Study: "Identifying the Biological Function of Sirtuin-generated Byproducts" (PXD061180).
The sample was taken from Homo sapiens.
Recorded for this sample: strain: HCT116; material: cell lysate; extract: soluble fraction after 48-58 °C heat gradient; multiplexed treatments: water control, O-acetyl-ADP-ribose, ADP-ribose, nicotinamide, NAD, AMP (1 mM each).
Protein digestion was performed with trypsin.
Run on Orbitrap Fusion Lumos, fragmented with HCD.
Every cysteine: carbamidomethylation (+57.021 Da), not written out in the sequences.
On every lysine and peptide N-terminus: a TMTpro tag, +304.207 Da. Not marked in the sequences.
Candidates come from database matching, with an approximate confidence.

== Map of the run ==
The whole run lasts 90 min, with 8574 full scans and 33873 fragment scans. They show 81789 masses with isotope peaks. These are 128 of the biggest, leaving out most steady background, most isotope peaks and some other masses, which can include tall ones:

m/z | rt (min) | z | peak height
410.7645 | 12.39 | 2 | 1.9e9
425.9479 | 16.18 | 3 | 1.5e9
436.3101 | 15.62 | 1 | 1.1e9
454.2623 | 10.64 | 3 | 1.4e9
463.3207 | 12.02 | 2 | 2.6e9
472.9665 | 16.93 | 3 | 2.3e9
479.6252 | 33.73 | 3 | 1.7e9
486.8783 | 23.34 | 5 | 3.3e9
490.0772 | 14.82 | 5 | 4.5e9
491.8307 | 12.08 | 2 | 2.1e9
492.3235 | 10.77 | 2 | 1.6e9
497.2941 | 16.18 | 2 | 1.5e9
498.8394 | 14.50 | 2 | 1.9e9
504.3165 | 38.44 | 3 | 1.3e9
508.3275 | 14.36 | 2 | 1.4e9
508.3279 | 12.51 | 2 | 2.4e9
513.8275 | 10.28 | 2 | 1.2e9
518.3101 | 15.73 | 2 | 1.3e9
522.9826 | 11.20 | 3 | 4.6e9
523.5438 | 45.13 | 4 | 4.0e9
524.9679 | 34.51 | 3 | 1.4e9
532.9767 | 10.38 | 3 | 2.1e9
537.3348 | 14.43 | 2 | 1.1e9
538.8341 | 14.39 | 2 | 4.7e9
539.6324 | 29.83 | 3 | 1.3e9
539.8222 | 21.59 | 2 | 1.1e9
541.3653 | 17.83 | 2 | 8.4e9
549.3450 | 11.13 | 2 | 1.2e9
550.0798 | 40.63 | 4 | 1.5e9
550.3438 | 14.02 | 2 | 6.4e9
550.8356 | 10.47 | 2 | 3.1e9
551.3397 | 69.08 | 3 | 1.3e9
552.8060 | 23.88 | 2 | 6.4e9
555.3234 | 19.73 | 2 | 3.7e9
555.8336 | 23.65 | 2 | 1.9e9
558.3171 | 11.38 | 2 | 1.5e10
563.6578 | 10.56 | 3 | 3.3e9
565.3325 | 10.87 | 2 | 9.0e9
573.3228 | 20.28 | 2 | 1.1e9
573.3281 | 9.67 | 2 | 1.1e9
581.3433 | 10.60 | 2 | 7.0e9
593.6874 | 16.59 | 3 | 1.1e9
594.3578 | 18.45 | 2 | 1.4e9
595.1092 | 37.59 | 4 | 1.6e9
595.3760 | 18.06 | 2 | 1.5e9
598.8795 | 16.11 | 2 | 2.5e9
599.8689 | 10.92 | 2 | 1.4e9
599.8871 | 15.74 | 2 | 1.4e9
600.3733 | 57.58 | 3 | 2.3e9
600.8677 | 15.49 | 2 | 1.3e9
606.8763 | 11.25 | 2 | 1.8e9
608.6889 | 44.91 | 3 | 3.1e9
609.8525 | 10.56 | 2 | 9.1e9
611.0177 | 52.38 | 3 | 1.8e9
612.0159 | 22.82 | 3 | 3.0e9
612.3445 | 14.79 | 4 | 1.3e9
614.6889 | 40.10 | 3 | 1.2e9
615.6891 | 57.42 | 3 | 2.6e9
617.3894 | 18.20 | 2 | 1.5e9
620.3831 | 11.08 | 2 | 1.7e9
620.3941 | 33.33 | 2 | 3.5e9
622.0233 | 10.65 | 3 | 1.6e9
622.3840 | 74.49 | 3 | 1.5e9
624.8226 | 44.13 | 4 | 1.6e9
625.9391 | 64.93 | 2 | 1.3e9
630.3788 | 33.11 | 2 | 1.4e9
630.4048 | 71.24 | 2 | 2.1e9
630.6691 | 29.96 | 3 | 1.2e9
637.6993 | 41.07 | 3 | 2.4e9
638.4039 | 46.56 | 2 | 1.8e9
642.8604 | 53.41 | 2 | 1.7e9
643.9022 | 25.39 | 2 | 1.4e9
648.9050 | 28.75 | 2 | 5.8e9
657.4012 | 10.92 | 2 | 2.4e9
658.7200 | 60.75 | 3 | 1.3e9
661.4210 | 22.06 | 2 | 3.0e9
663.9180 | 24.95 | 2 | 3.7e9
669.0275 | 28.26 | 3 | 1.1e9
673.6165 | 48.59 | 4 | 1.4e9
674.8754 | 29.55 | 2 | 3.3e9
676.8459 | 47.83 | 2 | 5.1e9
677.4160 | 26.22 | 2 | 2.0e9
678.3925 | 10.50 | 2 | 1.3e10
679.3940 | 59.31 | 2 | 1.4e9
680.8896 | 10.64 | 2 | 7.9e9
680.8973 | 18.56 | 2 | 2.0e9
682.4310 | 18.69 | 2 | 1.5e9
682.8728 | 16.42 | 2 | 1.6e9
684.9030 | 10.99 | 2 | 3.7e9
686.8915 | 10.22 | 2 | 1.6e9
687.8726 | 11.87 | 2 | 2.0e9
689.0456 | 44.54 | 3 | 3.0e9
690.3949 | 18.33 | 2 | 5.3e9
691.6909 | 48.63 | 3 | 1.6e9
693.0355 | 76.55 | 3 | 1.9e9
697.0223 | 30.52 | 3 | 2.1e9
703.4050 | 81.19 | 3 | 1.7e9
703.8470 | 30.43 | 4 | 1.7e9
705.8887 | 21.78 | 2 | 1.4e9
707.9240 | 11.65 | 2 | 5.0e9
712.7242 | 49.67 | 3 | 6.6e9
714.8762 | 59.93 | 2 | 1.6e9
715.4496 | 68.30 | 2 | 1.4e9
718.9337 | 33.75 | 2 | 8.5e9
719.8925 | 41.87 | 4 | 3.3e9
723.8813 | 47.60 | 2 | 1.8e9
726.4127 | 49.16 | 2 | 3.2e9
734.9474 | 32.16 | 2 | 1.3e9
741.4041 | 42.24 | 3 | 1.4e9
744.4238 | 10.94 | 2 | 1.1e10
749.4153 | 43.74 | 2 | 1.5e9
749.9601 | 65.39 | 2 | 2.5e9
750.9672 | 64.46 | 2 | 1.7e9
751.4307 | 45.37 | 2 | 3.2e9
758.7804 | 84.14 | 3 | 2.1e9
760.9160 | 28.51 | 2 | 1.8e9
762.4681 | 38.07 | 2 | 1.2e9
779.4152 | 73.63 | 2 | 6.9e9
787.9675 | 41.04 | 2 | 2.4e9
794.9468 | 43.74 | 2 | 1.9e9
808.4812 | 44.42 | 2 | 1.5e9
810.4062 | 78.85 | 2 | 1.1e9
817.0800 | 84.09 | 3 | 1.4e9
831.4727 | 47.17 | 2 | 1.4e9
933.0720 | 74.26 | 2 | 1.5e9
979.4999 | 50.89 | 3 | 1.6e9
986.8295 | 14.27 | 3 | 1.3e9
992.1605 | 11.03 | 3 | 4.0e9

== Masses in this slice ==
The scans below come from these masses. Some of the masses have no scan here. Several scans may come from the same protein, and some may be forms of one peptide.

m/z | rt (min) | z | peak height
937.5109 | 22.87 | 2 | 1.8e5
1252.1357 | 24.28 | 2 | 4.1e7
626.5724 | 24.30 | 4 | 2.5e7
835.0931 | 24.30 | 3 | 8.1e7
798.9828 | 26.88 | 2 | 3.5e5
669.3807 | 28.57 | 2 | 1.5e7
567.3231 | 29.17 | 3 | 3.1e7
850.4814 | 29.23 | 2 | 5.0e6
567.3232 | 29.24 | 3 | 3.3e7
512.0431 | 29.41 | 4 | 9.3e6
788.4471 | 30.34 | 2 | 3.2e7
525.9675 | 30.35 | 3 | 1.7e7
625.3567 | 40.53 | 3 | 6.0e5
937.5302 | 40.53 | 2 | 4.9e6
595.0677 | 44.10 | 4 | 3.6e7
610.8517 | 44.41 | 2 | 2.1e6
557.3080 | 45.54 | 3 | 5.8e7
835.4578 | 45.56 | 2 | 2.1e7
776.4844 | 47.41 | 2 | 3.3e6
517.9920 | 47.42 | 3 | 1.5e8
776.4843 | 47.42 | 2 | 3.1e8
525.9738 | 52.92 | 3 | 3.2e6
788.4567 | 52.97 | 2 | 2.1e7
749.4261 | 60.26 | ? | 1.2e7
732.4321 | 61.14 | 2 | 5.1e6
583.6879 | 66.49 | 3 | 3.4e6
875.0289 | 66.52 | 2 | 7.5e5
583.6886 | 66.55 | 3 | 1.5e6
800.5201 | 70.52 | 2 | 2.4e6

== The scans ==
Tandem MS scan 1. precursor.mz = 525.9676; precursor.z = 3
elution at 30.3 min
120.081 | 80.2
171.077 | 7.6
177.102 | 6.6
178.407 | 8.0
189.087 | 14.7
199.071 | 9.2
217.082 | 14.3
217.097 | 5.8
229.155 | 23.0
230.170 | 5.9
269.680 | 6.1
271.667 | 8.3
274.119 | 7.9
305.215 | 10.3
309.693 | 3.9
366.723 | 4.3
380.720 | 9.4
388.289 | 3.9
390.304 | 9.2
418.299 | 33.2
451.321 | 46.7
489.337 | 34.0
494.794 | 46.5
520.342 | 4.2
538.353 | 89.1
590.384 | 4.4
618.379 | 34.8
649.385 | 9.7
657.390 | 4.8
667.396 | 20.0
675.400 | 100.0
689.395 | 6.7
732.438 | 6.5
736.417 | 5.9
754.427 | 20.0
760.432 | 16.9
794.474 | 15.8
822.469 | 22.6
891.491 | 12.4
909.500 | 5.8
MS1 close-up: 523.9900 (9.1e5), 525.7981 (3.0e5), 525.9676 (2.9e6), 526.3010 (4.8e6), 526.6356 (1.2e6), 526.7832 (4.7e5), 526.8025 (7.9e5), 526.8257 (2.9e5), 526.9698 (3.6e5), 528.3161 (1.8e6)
Putative peptide: IAEGFSESK
How sure: 99%
Assigned peaks:
- 120.081: Imm-F
- 189.087: internal-SE-CO
- 199.071: internal-SE-H2O
- 217.082: internal-SE
- 269.680: y2++
- 305.215: cleaved tag
- 390.304: a1
- 418.299: b1
- 451.321: y1
- 489.337: b2
- 520.342: y2-H2O
- 538.353: y2
- 590.384: a3
- 618.379: b3
- 649.385: y3-H2O
- 657.390: b4-H2O
- 667.396: y3
- 675.400: b4
- 736.417: y4-H2O
- 754.427: y4
- 794.474: a5
- 822.469: b5
- 891.491: b6-H2O
- 909.500: b6

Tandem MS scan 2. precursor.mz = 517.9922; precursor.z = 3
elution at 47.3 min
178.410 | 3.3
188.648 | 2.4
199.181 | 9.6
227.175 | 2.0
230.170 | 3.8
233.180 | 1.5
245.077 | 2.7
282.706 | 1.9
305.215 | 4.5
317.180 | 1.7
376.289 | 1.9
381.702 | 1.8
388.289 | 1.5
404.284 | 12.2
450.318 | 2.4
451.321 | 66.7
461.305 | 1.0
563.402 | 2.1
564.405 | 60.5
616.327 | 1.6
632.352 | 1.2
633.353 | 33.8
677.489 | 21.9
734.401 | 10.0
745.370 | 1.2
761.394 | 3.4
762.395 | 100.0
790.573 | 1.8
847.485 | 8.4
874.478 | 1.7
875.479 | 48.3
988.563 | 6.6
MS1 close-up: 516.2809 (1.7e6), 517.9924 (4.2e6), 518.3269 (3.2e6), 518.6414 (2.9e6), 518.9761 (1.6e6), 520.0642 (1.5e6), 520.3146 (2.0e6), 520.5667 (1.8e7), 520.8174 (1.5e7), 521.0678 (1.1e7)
Putative peptide: VNDEIIIK
How sure: 99%
Assigned peaks:
- 199.181: internal-II-CO
- 227.175: internal-II
- 245.077: internal-DE
- 282.706: y2++
- 305.215: cleaved tag
- 376.289: a1
- 404.284: b1
- 451.321: y1
- 564.405: y2
- 616.327: b3-NH3
- 633.353: b3
- 677.489: y3
- 734.401: a4
- 745.370: b4-NH3
- 762.395: b4
- 790.573: y4
- 847.485: a5
- 875.479: b5
- 988.563: b6

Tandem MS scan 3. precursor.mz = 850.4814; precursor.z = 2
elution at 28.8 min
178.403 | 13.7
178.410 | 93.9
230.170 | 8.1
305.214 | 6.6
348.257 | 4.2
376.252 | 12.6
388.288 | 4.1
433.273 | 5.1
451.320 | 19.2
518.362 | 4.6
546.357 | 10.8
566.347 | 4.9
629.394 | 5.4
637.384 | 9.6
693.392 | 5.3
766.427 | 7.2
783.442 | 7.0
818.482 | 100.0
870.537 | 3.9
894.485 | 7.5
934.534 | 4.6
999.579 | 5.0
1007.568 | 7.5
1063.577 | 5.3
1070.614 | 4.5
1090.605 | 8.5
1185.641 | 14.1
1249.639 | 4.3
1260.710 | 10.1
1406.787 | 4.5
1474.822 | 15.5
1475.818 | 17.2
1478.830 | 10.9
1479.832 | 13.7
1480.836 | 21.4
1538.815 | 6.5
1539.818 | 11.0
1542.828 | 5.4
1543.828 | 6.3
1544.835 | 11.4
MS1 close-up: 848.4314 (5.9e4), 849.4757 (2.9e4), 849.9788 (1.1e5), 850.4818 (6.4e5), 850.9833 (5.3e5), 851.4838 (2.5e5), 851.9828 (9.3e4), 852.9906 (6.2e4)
Putative peptide: AGLM[Oxidation]LQEADK
How sure: 99%
Assigned peaks:
- 305.214: cleaved tag
- 348.257: a1
- 376.252: b1
- 433.273: b2
- 451.320: y1
- 518.362: a3
- 546.357: b3
- 566.347: y2
- 629.394: b4-CH4SO
- 637.384: y3
- 693.392: b4
- 766.427: y4
- 818.482: precursor-CH4SO++
- 870.537: b6-CH4SO
- 894.485: y5
- 934.534: b6
- 999.579: b7-CH4SO
- 1007.568: y6
- 1063.577: b7
- 1070.614: b8-CH4SO
- 1090.605: y7-CH4SO
- 1185.641: b9-CH4SO
- 1249.639: b9
- 1260.710: y9-CH4SO

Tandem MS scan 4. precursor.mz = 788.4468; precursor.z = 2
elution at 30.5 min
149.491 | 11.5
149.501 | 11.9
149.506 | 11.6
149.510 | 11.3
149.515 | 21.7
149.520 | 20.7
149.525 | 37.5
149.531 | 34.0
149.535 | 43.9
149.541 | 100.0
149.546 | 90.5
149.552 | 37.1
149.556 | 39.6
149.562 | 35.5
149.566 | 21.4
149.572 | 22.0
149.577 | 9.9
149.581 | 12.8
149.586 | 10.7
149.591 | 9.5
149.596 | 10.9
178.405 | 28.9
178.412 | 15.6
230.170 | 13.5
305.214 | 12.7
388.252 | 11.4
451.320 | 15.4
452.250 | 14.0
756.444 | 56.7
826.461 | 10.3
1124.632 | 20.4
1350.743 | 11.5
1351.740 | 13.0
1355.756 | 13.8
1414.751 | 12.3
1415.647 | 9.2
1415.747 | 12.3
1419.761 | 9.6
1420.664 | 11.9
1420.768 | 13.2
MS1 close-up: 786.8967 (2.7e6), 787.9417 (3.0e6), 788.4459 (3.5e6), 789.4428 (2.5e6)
Putative peptide: IAEGFSESK
How sure: 60%
Assigned peaks:
- 305.214: cleaved tag
- 451.320: y1

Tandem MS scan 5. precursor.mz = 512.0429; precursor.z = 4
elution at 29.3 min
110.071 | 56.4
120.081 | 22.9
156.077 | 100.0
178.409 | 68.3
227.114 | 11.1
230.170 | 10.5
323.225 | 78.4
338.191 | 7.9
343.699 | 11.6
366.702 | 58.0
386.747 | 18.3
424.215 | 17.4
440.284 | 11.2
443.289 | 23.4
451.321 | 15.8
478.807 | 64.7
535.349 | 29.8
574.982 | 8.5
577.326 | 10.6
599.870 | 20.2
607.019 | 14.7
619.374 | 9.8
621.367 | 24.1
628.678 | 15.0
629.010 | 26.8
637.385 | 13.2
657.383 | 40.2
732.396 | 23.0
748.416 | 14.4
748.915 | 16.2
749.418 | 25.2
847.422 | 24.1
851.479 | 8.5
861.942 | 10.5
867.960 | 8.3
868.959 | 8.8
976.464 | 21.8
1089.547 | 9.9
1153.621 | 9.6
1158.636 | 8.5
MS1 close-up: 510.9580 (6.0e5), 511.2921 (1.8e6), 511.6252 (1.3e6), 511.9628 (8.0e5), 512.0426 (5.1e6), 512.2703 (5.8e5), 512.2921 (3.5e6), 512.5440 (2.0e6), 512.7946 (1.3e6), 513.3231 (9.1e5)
Putative peptide: SNPEDWKEK
How sure: 30%
Assigned peaks:
- 451.321: y1
- 599.870: y4++
- 657.383: y5++
- 732.396: b4
- 847.422: b5

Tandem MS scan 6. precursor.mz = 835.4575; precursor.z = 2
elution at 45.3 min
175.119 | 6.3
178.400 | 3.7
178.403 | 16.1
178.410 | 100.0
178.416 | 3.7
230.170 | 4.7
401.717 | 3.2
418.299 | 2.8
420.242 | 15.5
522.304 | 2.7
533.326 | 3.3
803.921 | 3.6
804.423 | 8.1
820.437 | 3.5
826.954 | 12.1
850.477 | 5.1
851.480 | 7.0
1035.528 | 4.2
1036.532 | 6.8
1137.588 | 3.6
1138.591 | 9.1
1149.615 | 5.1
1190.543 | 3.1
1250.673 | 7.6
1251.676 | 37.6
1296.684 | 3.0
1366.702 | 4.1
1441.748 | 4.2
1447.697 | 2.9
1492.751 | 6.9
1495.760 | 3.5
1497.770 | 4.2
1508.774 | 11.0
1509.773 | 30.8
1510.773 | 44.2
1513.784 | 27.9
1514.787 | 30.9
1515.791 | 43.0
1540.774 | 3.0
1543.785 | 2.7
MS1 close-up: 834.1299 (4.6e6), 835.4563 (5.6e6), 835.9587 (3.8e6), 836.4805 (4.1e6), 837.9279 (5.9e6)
Putative peptide: DLGTESQIFISR
How sure: 90%
Assigned peaks:
- 175.119: y1
- 420.242: b1
- 522.304: y4
- 533.326: b2
- 820.437: b5
- 850.477: y7
- 1035.528: b7
- 1137.588: y10
- 1250.673: y11

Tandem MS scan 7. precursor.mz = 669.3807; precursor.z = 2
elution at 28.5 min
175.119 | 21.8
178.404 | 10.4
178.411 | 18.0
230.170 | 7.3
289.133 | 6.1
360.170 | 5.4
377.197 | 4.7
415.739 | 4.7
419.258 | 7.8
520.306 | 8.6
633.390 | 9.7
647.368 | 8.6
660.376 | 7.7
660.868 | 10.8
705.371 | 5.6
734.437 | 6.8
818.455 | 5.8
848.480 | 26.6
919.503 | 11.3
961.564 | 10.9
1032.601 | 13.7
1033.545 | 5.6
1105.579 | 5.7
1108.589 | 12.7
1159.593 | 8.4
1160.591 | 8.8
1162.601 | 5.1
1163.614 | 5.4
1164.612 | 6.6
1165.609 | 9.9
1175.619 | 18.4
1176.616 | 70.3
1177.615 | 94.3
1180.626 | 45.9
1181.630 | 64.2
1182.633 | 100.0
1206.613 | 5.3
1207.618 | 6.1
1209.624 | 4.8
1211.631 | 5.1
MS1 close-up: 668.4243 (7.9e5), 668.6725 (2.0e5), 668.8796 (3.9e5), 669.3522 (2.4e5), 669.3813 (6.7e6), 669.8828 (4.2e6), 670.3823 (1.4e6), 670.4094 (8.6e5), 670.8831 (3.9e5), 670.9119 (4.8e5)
Putative peptide: NTLTNIAMR
How sure: 99%
Assigned peaks:
- 175.119: y1
- 289.133: y2-NH3
- 360.170: y3-NH3
- 377.197: y3
- 419.258: b1
- 520.306: b2
- 633.390: b3
- 660.376: precursor-H2O++
- 660.868: precursor-NH3++
- 705.371: y6
- 734.437: b4
- 818.455: y7
- 848.480: b5
- 919.503: y8
- 961.564: b6
- 1032.601: b7

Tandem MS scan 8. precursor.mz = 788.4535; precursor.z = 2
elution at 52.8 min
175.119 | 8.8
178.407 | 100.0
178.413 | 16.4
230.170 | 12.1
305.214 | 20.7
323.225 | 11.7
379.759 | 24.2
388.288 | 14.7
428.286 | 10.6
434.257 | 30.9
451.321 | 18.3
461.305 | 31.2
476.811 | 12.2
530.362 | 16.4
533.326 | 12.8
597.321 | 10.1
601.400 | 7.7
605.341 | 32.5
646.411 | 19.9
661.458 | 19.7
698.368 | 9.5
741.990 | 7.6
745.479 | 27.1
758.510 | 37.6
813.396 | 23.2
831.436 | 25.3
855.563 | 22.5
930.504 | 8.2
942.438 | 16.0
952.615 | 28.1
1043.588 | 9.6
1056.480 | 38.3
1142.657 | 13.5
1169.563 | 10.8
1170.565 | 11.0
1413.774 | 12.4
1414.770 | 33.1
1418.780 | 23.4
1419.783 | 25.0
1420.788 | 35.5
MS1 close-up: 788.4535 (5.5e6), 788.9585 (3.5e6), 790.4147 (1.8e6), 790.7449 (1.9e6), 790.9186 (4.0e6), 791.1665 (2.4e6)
Putative peptide: EVLVPEGPLYR
How sure: 99%
Assigned peaks:
- 175.119: y1
- 305.214: cleaved tag
- 434.257: b1
- 533.326: b2
- 605.341: y5
- 646.411: b3
- 745.479: b4
- 831.436: y7
- 930.504: y8
- 1043.588: y9
- 1142.657: y10

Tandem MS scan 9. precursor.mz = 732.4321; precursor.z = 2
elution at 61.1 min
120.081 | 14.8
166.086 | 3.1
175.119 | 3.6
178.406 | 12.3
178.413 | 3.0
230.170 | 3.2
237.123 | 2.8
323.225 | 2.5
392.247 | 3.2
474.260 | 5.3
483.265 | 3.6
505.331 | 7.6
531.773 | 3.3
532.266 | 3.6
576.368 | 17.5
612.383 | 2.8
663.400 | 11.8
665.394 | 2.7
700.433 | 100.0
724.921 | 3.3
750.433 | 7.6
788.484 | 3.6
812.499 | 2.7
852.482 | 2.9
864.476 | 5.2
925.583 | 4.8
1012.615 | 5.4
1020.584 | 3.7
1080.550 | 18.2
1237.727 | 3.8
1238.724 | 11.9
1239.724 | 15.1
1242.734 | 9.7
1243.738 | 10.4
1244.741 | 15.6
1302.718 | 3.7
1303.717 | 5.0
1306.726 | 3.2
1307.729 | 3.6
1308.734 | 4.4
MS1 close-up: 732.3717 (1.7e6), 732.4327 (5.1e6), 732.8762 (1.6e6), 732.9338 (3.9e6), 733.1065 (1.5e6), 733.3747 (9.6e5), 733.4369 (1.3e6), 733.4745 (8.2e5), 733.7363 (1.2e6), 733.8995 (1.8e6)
Putative peptide: M[Oxidation]SLSLPLINR
How sure: 90%
Assigned peaks:
- 175.119: y1
- 612.383: y5
- 700.433: precursor-CH4SO++
- 788.484: b5-CH4SO
- 812.499: y7
- 852.482: b5
- 925.583: y8
- 1012.615: y9

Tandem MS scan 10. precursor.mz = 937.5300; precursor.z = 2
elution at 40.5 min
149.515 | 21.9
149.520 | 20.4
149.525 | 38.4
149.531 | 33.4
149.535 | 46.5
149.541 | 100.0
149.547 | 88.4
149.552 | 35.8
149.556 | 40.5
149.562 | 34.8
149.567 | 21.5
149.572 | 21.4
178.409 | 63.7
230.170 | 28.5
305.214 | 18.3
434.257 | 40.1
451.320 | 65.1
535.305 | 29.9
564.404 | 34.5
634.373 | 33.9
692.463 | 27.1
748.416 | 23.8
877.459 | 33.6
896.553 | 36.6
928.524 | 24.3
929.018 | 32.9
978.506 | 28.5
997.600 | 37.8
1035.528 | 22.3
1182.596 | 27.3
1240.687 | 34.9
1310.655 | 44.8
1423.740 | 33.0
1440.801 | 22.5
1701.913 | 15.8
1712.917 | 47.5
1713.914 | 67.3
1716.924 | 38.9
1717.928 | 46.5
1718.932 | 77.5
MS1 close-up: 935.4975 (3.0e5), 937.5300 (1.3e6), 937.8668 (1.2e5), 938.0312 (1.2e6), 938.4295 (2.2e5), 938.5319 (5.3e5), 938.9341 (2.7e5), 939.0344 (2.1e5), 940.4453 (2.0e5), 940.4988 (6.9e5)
Putative peptide: ETVNETGFQLK
How sure: 99%
Assigned peaks:
- 305.214: cleaved tag
- 434.257: b1
- 451.320: y1
- 535.305: b2
- 564.404: y2
- 634.373: b3
- 692.463: y3
- 748.416: b4
- 877.459: b5
- 896.553: y5
- 928.524: precursor-H2O++
- 929.018: precursor-NH3++
- 978.506: b6
- 997.600: y6
- 1035.528: b7
- 1182.596: b8
- 1240.687: y8
- 1310.655: b9
- 1423.740: b10
- 1440.801: y10

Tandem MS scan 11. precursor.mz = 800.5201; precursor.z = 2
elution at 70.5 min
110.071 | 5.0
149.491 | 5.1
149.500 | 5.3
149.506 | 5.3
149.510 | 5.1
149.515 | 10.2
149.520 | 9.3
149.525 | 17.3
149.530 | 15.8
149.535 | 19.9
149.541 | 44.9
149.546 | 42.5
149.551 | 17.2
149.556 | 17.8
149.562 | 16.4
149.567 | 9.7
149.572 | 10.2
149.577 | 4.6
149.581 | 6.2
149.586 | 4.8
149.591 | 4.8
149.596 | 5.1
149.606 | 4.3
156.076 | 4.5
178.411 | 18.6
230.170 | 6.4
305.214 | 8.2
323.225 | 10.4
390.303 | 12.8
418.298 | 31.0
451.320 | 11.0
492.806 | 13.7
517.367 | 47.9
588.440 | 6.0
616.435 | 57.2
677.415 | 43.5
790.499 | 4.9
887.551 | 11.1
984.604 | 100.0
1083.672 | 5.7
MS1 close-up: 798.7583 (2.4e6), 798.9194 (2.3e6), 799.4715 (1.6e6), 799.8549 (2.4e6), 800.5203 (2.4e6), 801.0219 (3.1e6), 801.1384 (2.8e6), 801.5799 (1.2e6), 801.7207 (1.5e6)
Putative peptide: IVVPPLPEK
How sure: 99%
Assigned peaks:
- 305.214: cleaved tag
- 390.303: a1
- 418.298: b1
- 451.320: y1
- 492.806: y6++
- 517.367: b2
- 588.440: a3
- 616.435: b3
- 677.415: y3
- 790.499: y4
- 887.551: y5
- 984.604: y6
- 1083.672: y7

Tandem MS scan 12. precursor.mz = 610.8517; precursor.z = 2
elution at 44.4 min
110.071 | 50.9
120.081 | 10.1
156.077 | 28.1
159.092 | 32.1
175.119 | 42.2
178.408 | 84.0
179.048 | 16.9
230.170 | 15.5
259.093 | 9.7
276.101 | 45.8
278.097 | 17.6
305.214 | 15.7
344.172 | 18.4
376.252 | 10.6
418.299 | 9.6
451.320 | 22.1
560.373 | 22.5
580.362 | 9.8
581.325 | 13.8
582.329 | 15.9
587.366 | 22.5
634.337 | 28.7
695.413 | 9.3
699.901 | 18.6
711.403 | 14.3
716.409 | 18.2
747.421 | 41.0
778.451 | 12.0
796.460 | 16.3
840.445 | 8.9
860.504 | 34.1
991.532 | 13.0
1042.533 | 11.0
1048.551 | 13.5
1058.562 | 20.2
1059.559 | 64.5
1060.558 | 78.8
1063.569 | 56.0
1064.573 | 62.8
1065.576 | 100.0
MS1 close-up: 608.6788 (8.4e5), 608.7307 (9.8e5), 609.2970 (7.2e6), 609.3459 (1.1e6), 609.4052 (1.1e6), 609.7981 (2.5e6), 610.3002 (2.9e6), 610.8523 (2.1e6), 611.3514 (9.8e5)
Putative peptide: AEELLWR
How sure: 99%
Assigned peaks:
- 159.092: Imm-W
- 175.119: y1
- 305.214: cleaved tag
- 344.172: y2-NH3
- 376.252: b1
- 587.366: y4
- 634.337: b3
- 716.409: y5
- 747.421: b4
- 860.504: b5

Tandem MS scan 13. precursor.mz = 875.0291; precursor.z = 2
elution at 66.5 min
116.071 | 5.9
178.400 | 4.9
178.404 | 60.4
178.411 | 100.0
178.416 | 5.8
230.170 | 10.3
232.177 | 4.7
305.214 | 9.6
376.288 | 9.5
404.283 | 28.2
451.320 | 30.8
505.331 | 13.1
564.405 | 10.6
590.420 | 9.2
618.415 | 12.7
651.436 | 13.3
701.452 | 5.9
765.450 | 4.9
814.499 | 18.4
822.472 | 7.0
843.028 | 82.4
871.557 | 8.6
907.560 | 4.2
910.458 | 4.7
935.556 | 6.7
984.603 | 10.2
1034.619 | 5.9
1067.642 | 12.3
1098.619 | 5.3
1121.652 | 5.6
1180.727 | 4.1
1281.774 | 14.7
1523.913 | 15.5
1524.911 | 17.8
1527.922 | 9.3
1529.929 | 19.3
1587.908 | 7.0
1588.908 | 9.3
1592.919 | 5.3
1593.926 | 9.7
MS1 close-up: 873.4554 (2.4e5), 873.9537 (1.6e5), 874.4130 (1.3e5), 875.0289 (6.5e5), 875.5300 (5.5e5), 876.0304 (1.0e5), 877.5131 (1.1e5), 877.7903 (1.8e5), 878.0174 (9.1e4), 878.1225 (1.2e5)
Putative peptide: VTIM[Oxidation]GIYSIK
How sure: 99%
Assigned peaks:
- 305.214: cleaved tag
- 376.288: a1
- 404.283: b1
- 451.320: y1
- 505.331: b2
- 564.405: y2
- 590.420: a3
- 618.415: b3
- 651.436: y3
- 701.452: b4-CH4SO
- 765.450: b4
- 814.499: y4
- 822.472: b5
- 843.028: precursor-CH4SO++
- 871.557: b6-CH4SO
- 907.560: a6
- 935.556: b6
- 984.603: y6
- 1034.619: b7-CH4SO
- 1067.642: y7-CH4SO
- 1098.619: b7
- 1121.652: b8-CH4SO
- 1180.727: y8-CH4SO
- 1281.774: y9-CH4SO

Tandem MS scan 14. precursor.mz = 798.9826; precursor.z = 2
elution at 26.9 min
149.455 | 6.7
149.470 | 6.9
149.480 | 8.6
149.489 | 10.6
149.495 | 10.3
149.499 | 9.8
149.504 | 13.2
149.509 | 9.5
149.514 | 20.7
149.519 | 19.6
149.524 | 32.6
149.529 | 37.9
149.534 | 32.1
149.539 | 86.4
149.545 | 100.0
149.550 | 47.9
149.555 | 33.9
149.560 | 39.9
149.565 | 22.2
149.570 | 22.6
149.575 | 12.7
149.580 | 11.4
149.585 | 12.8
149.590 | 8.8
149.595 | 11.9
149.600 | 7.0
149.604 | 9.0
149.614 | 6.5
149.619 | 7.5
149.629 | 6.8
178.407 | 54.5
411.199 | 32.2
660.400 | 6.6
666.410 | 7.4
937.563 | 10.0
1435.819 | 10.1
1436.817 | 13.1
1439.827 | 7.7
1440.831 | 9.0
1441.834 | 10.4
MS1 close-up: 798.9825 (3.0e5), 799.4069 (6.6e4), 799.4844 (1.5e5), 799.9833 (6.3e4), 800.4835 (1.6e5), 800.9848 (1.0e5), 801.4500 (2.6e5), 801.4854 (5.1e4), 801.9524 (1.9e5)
Putative peptide: NQLGTLAGSK
How sure: 30%
Assigned peaks:
- 660.400: b3
- 666.410: y4
- 937.563: y7

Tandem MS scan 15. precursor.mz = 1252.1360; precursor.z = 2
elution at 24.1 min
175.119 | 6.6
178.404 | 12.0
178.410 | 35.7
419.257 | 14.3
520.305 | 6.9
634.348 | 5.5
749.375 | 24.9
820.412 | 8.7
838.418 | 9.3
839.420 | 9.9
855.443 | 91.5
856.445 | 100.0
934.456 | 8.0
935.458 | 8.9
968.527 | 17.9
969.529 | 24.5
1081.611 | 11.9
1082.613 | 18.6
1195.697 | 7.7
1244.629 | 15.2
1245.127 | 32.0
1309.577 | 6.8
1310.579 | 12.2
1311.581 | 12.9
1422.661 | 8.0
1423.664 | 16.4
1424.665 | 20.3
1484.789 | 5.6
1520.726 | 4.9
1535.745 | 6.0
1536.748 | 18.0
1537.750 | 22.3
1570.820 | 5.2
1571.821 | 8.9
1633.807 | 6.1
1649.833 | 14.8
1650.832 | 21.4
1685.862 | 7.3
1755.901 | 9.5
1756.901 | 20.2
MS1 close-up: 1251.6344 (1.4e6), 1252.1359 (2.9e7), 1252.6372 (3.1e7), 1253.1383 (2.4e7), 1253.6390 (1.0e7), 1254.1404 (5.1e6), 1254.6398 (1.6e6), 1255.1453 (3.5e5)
Putative peptide: NTNDANSCQIIIPQNQVNR
How sure: 99%
Assigned peaks:
- 175.119: y1
- 419.257: b1
- 520.305: b2
- 634.348: b3
- 749.375: b4
- 820.412: b5
- 838.418: y7-NH3
- 839.420: y7-NH3 13C
- 855.443: y7
- 856.445: y7 13C
- 934.456: b6
- 935.458: y16++
- 968.527: y8
- 1081.611: y9
- 1309.577: b9
- 1422.661: b10
- 1535.745: b11

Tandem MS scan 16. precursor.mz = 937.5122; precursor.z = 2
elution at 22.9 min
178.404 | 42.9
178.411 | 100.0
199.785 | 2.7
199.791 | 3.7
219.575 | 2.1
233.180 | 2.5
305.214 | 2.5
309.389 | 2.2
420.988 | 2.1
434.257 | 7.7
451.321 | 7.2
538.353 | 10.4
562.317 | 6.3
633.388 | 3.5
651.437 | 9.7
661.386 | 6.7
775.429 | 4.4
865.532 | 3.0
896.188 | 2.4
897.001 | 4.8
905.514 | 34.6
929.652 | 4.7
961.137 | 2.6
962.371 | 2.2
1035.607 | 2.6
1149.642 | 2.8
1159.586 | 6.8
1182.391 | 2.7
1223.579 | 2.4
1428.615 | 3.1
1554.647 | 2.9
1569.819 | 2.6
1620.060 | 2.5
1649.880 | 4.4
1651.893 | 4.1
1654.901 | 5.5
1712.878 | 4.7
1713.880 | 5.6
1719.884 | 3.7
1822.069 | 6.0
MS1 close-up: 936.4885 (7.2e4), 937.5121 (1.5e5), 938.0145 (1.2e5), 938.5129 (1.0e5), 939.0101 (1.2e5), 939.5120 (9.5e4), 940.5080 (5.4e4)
Putative peptide: EQVNSM[Oxidation]VDISK
How sure: 99%
Assigned peaks:
- 305.214: cleaved tag
- 434.257: b1
- 451.321: y1
- 538.353: y2
- 562.317: b2
- 633.388: a3
- 651.437: y3
- 661.386: b3
- 775.429: b4
- 865.532: y5
- 905.514: precursor-CH4SO++
- 1035.607: y7-CH4SO
- 1149.642: y8-CH4SO
- 1159.586: b8-CH4SO

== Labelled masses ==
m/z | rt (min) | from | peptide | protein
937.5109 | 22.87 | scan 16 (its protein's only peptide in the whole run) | EQVNSM[Oxidation]VDISK | KCNN4 (rests on one peptide)
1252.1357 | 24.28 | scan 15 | NTNDANSCQIIIPQNQVNR | GDI2 (or a close relative)
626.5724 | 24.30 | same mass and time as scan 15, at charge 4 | NTNDANSCQIIIPQNQVNR | GDI2 (or a close relative)
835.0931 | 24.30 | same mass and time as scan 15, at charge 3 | NTNDANSCQIIIPQNQVNR | GDI2 (or a close relative)
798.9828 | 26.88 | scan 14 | NQLGTLAGSK (only a guess) | SMG5, if the peptide is right
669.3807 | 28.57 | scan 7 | NTLTNIAMR | MCM5
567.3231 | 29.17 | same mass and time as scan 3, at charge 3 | AGLM[Oxidation]LQEADK | PLS1
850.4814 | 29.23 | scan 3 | AGLM[Oxidation]LQEADK | PLS1
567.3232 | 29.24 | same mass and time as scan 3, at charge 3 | AGLM[Oxidation]LQEADK | PLS1
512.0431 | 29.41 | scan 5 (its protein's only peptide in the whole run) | SNPEDWKEK (only a guess) | PLOD1, if the peptide is right (rests on one peptide)
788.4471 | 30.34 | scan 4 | IAEGFSESK (uncertain) | KCTD3, if the peptide is right
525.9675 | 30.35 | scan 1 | IAEGFSESK | KCTD3
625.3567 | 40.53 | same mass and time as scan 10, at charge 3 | ETVNETGFQLK | SNX4
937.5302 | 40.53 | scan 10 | ETVNETGFQLK | SNX4
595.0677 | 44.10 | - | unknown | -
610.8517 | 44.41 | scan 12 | AEELLWR | SMG5
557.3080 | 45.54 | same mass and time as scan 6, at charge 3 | DLGTESQIFISR | GDI2
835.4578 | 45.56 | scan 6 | DLGTESQIFISR | GDI2
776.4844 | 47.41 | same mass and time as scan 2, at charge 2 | VNDEIIIK | PLS1
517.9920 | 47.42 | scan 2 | VNDEIIIK | PLS1
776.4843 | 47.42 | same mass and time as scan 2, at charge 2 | VNDEIIIK | PLS1
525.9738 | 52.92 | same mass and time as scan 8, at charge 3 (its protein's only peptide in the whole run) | EVLVPEGPLYR | IGSF8 (rests on one peptide)
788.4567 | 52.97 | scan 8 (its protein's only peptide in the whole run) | EVLVPEGPLYR | IGSF8 (rests on one peptide)
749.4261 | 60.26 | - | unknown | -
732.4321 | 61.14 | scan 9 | M[Oxidation]SLSLPLINR | H6PD
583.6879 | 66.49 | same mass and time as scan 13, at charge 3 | VTIM[Oxidation]GIYSIK | MCM5
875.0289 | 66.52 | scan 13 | VTIM[Oxidation]GIYSIK | MCM5
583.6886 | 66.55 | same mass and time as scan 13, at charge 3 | VTIM[Oxidation]GIYSIK | MCM5
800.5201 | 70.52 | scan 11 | IVVPPLPEK | SNX4

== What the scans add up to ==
- Scans 2 and 3: 2 peptides of Plastin-1 (PLS1, Q14651). These scans cover residues 335-344 and 517-524 of its 629 residues.
- Scans 6 and 15: 2 peptides of Rab GDP dissociation inhibitor beta (GDI2, P50395). These scans cover residues 310-328 and 391-402 of its 445 residues. 1 of the peptides could also come from a close relative.
- Scans 7 and 13: 2 peptides of DNA replication licensing factor MCM5 (MCM5, P33992). These scans cover residues 177-185 and 263-272 of its 734 residues.
- Scans 10 and 11: 2 peptides of Sorting nexin-4 (SNX4, O95219). These scans cover residues 124-132 and 189-199 of its 450 residues.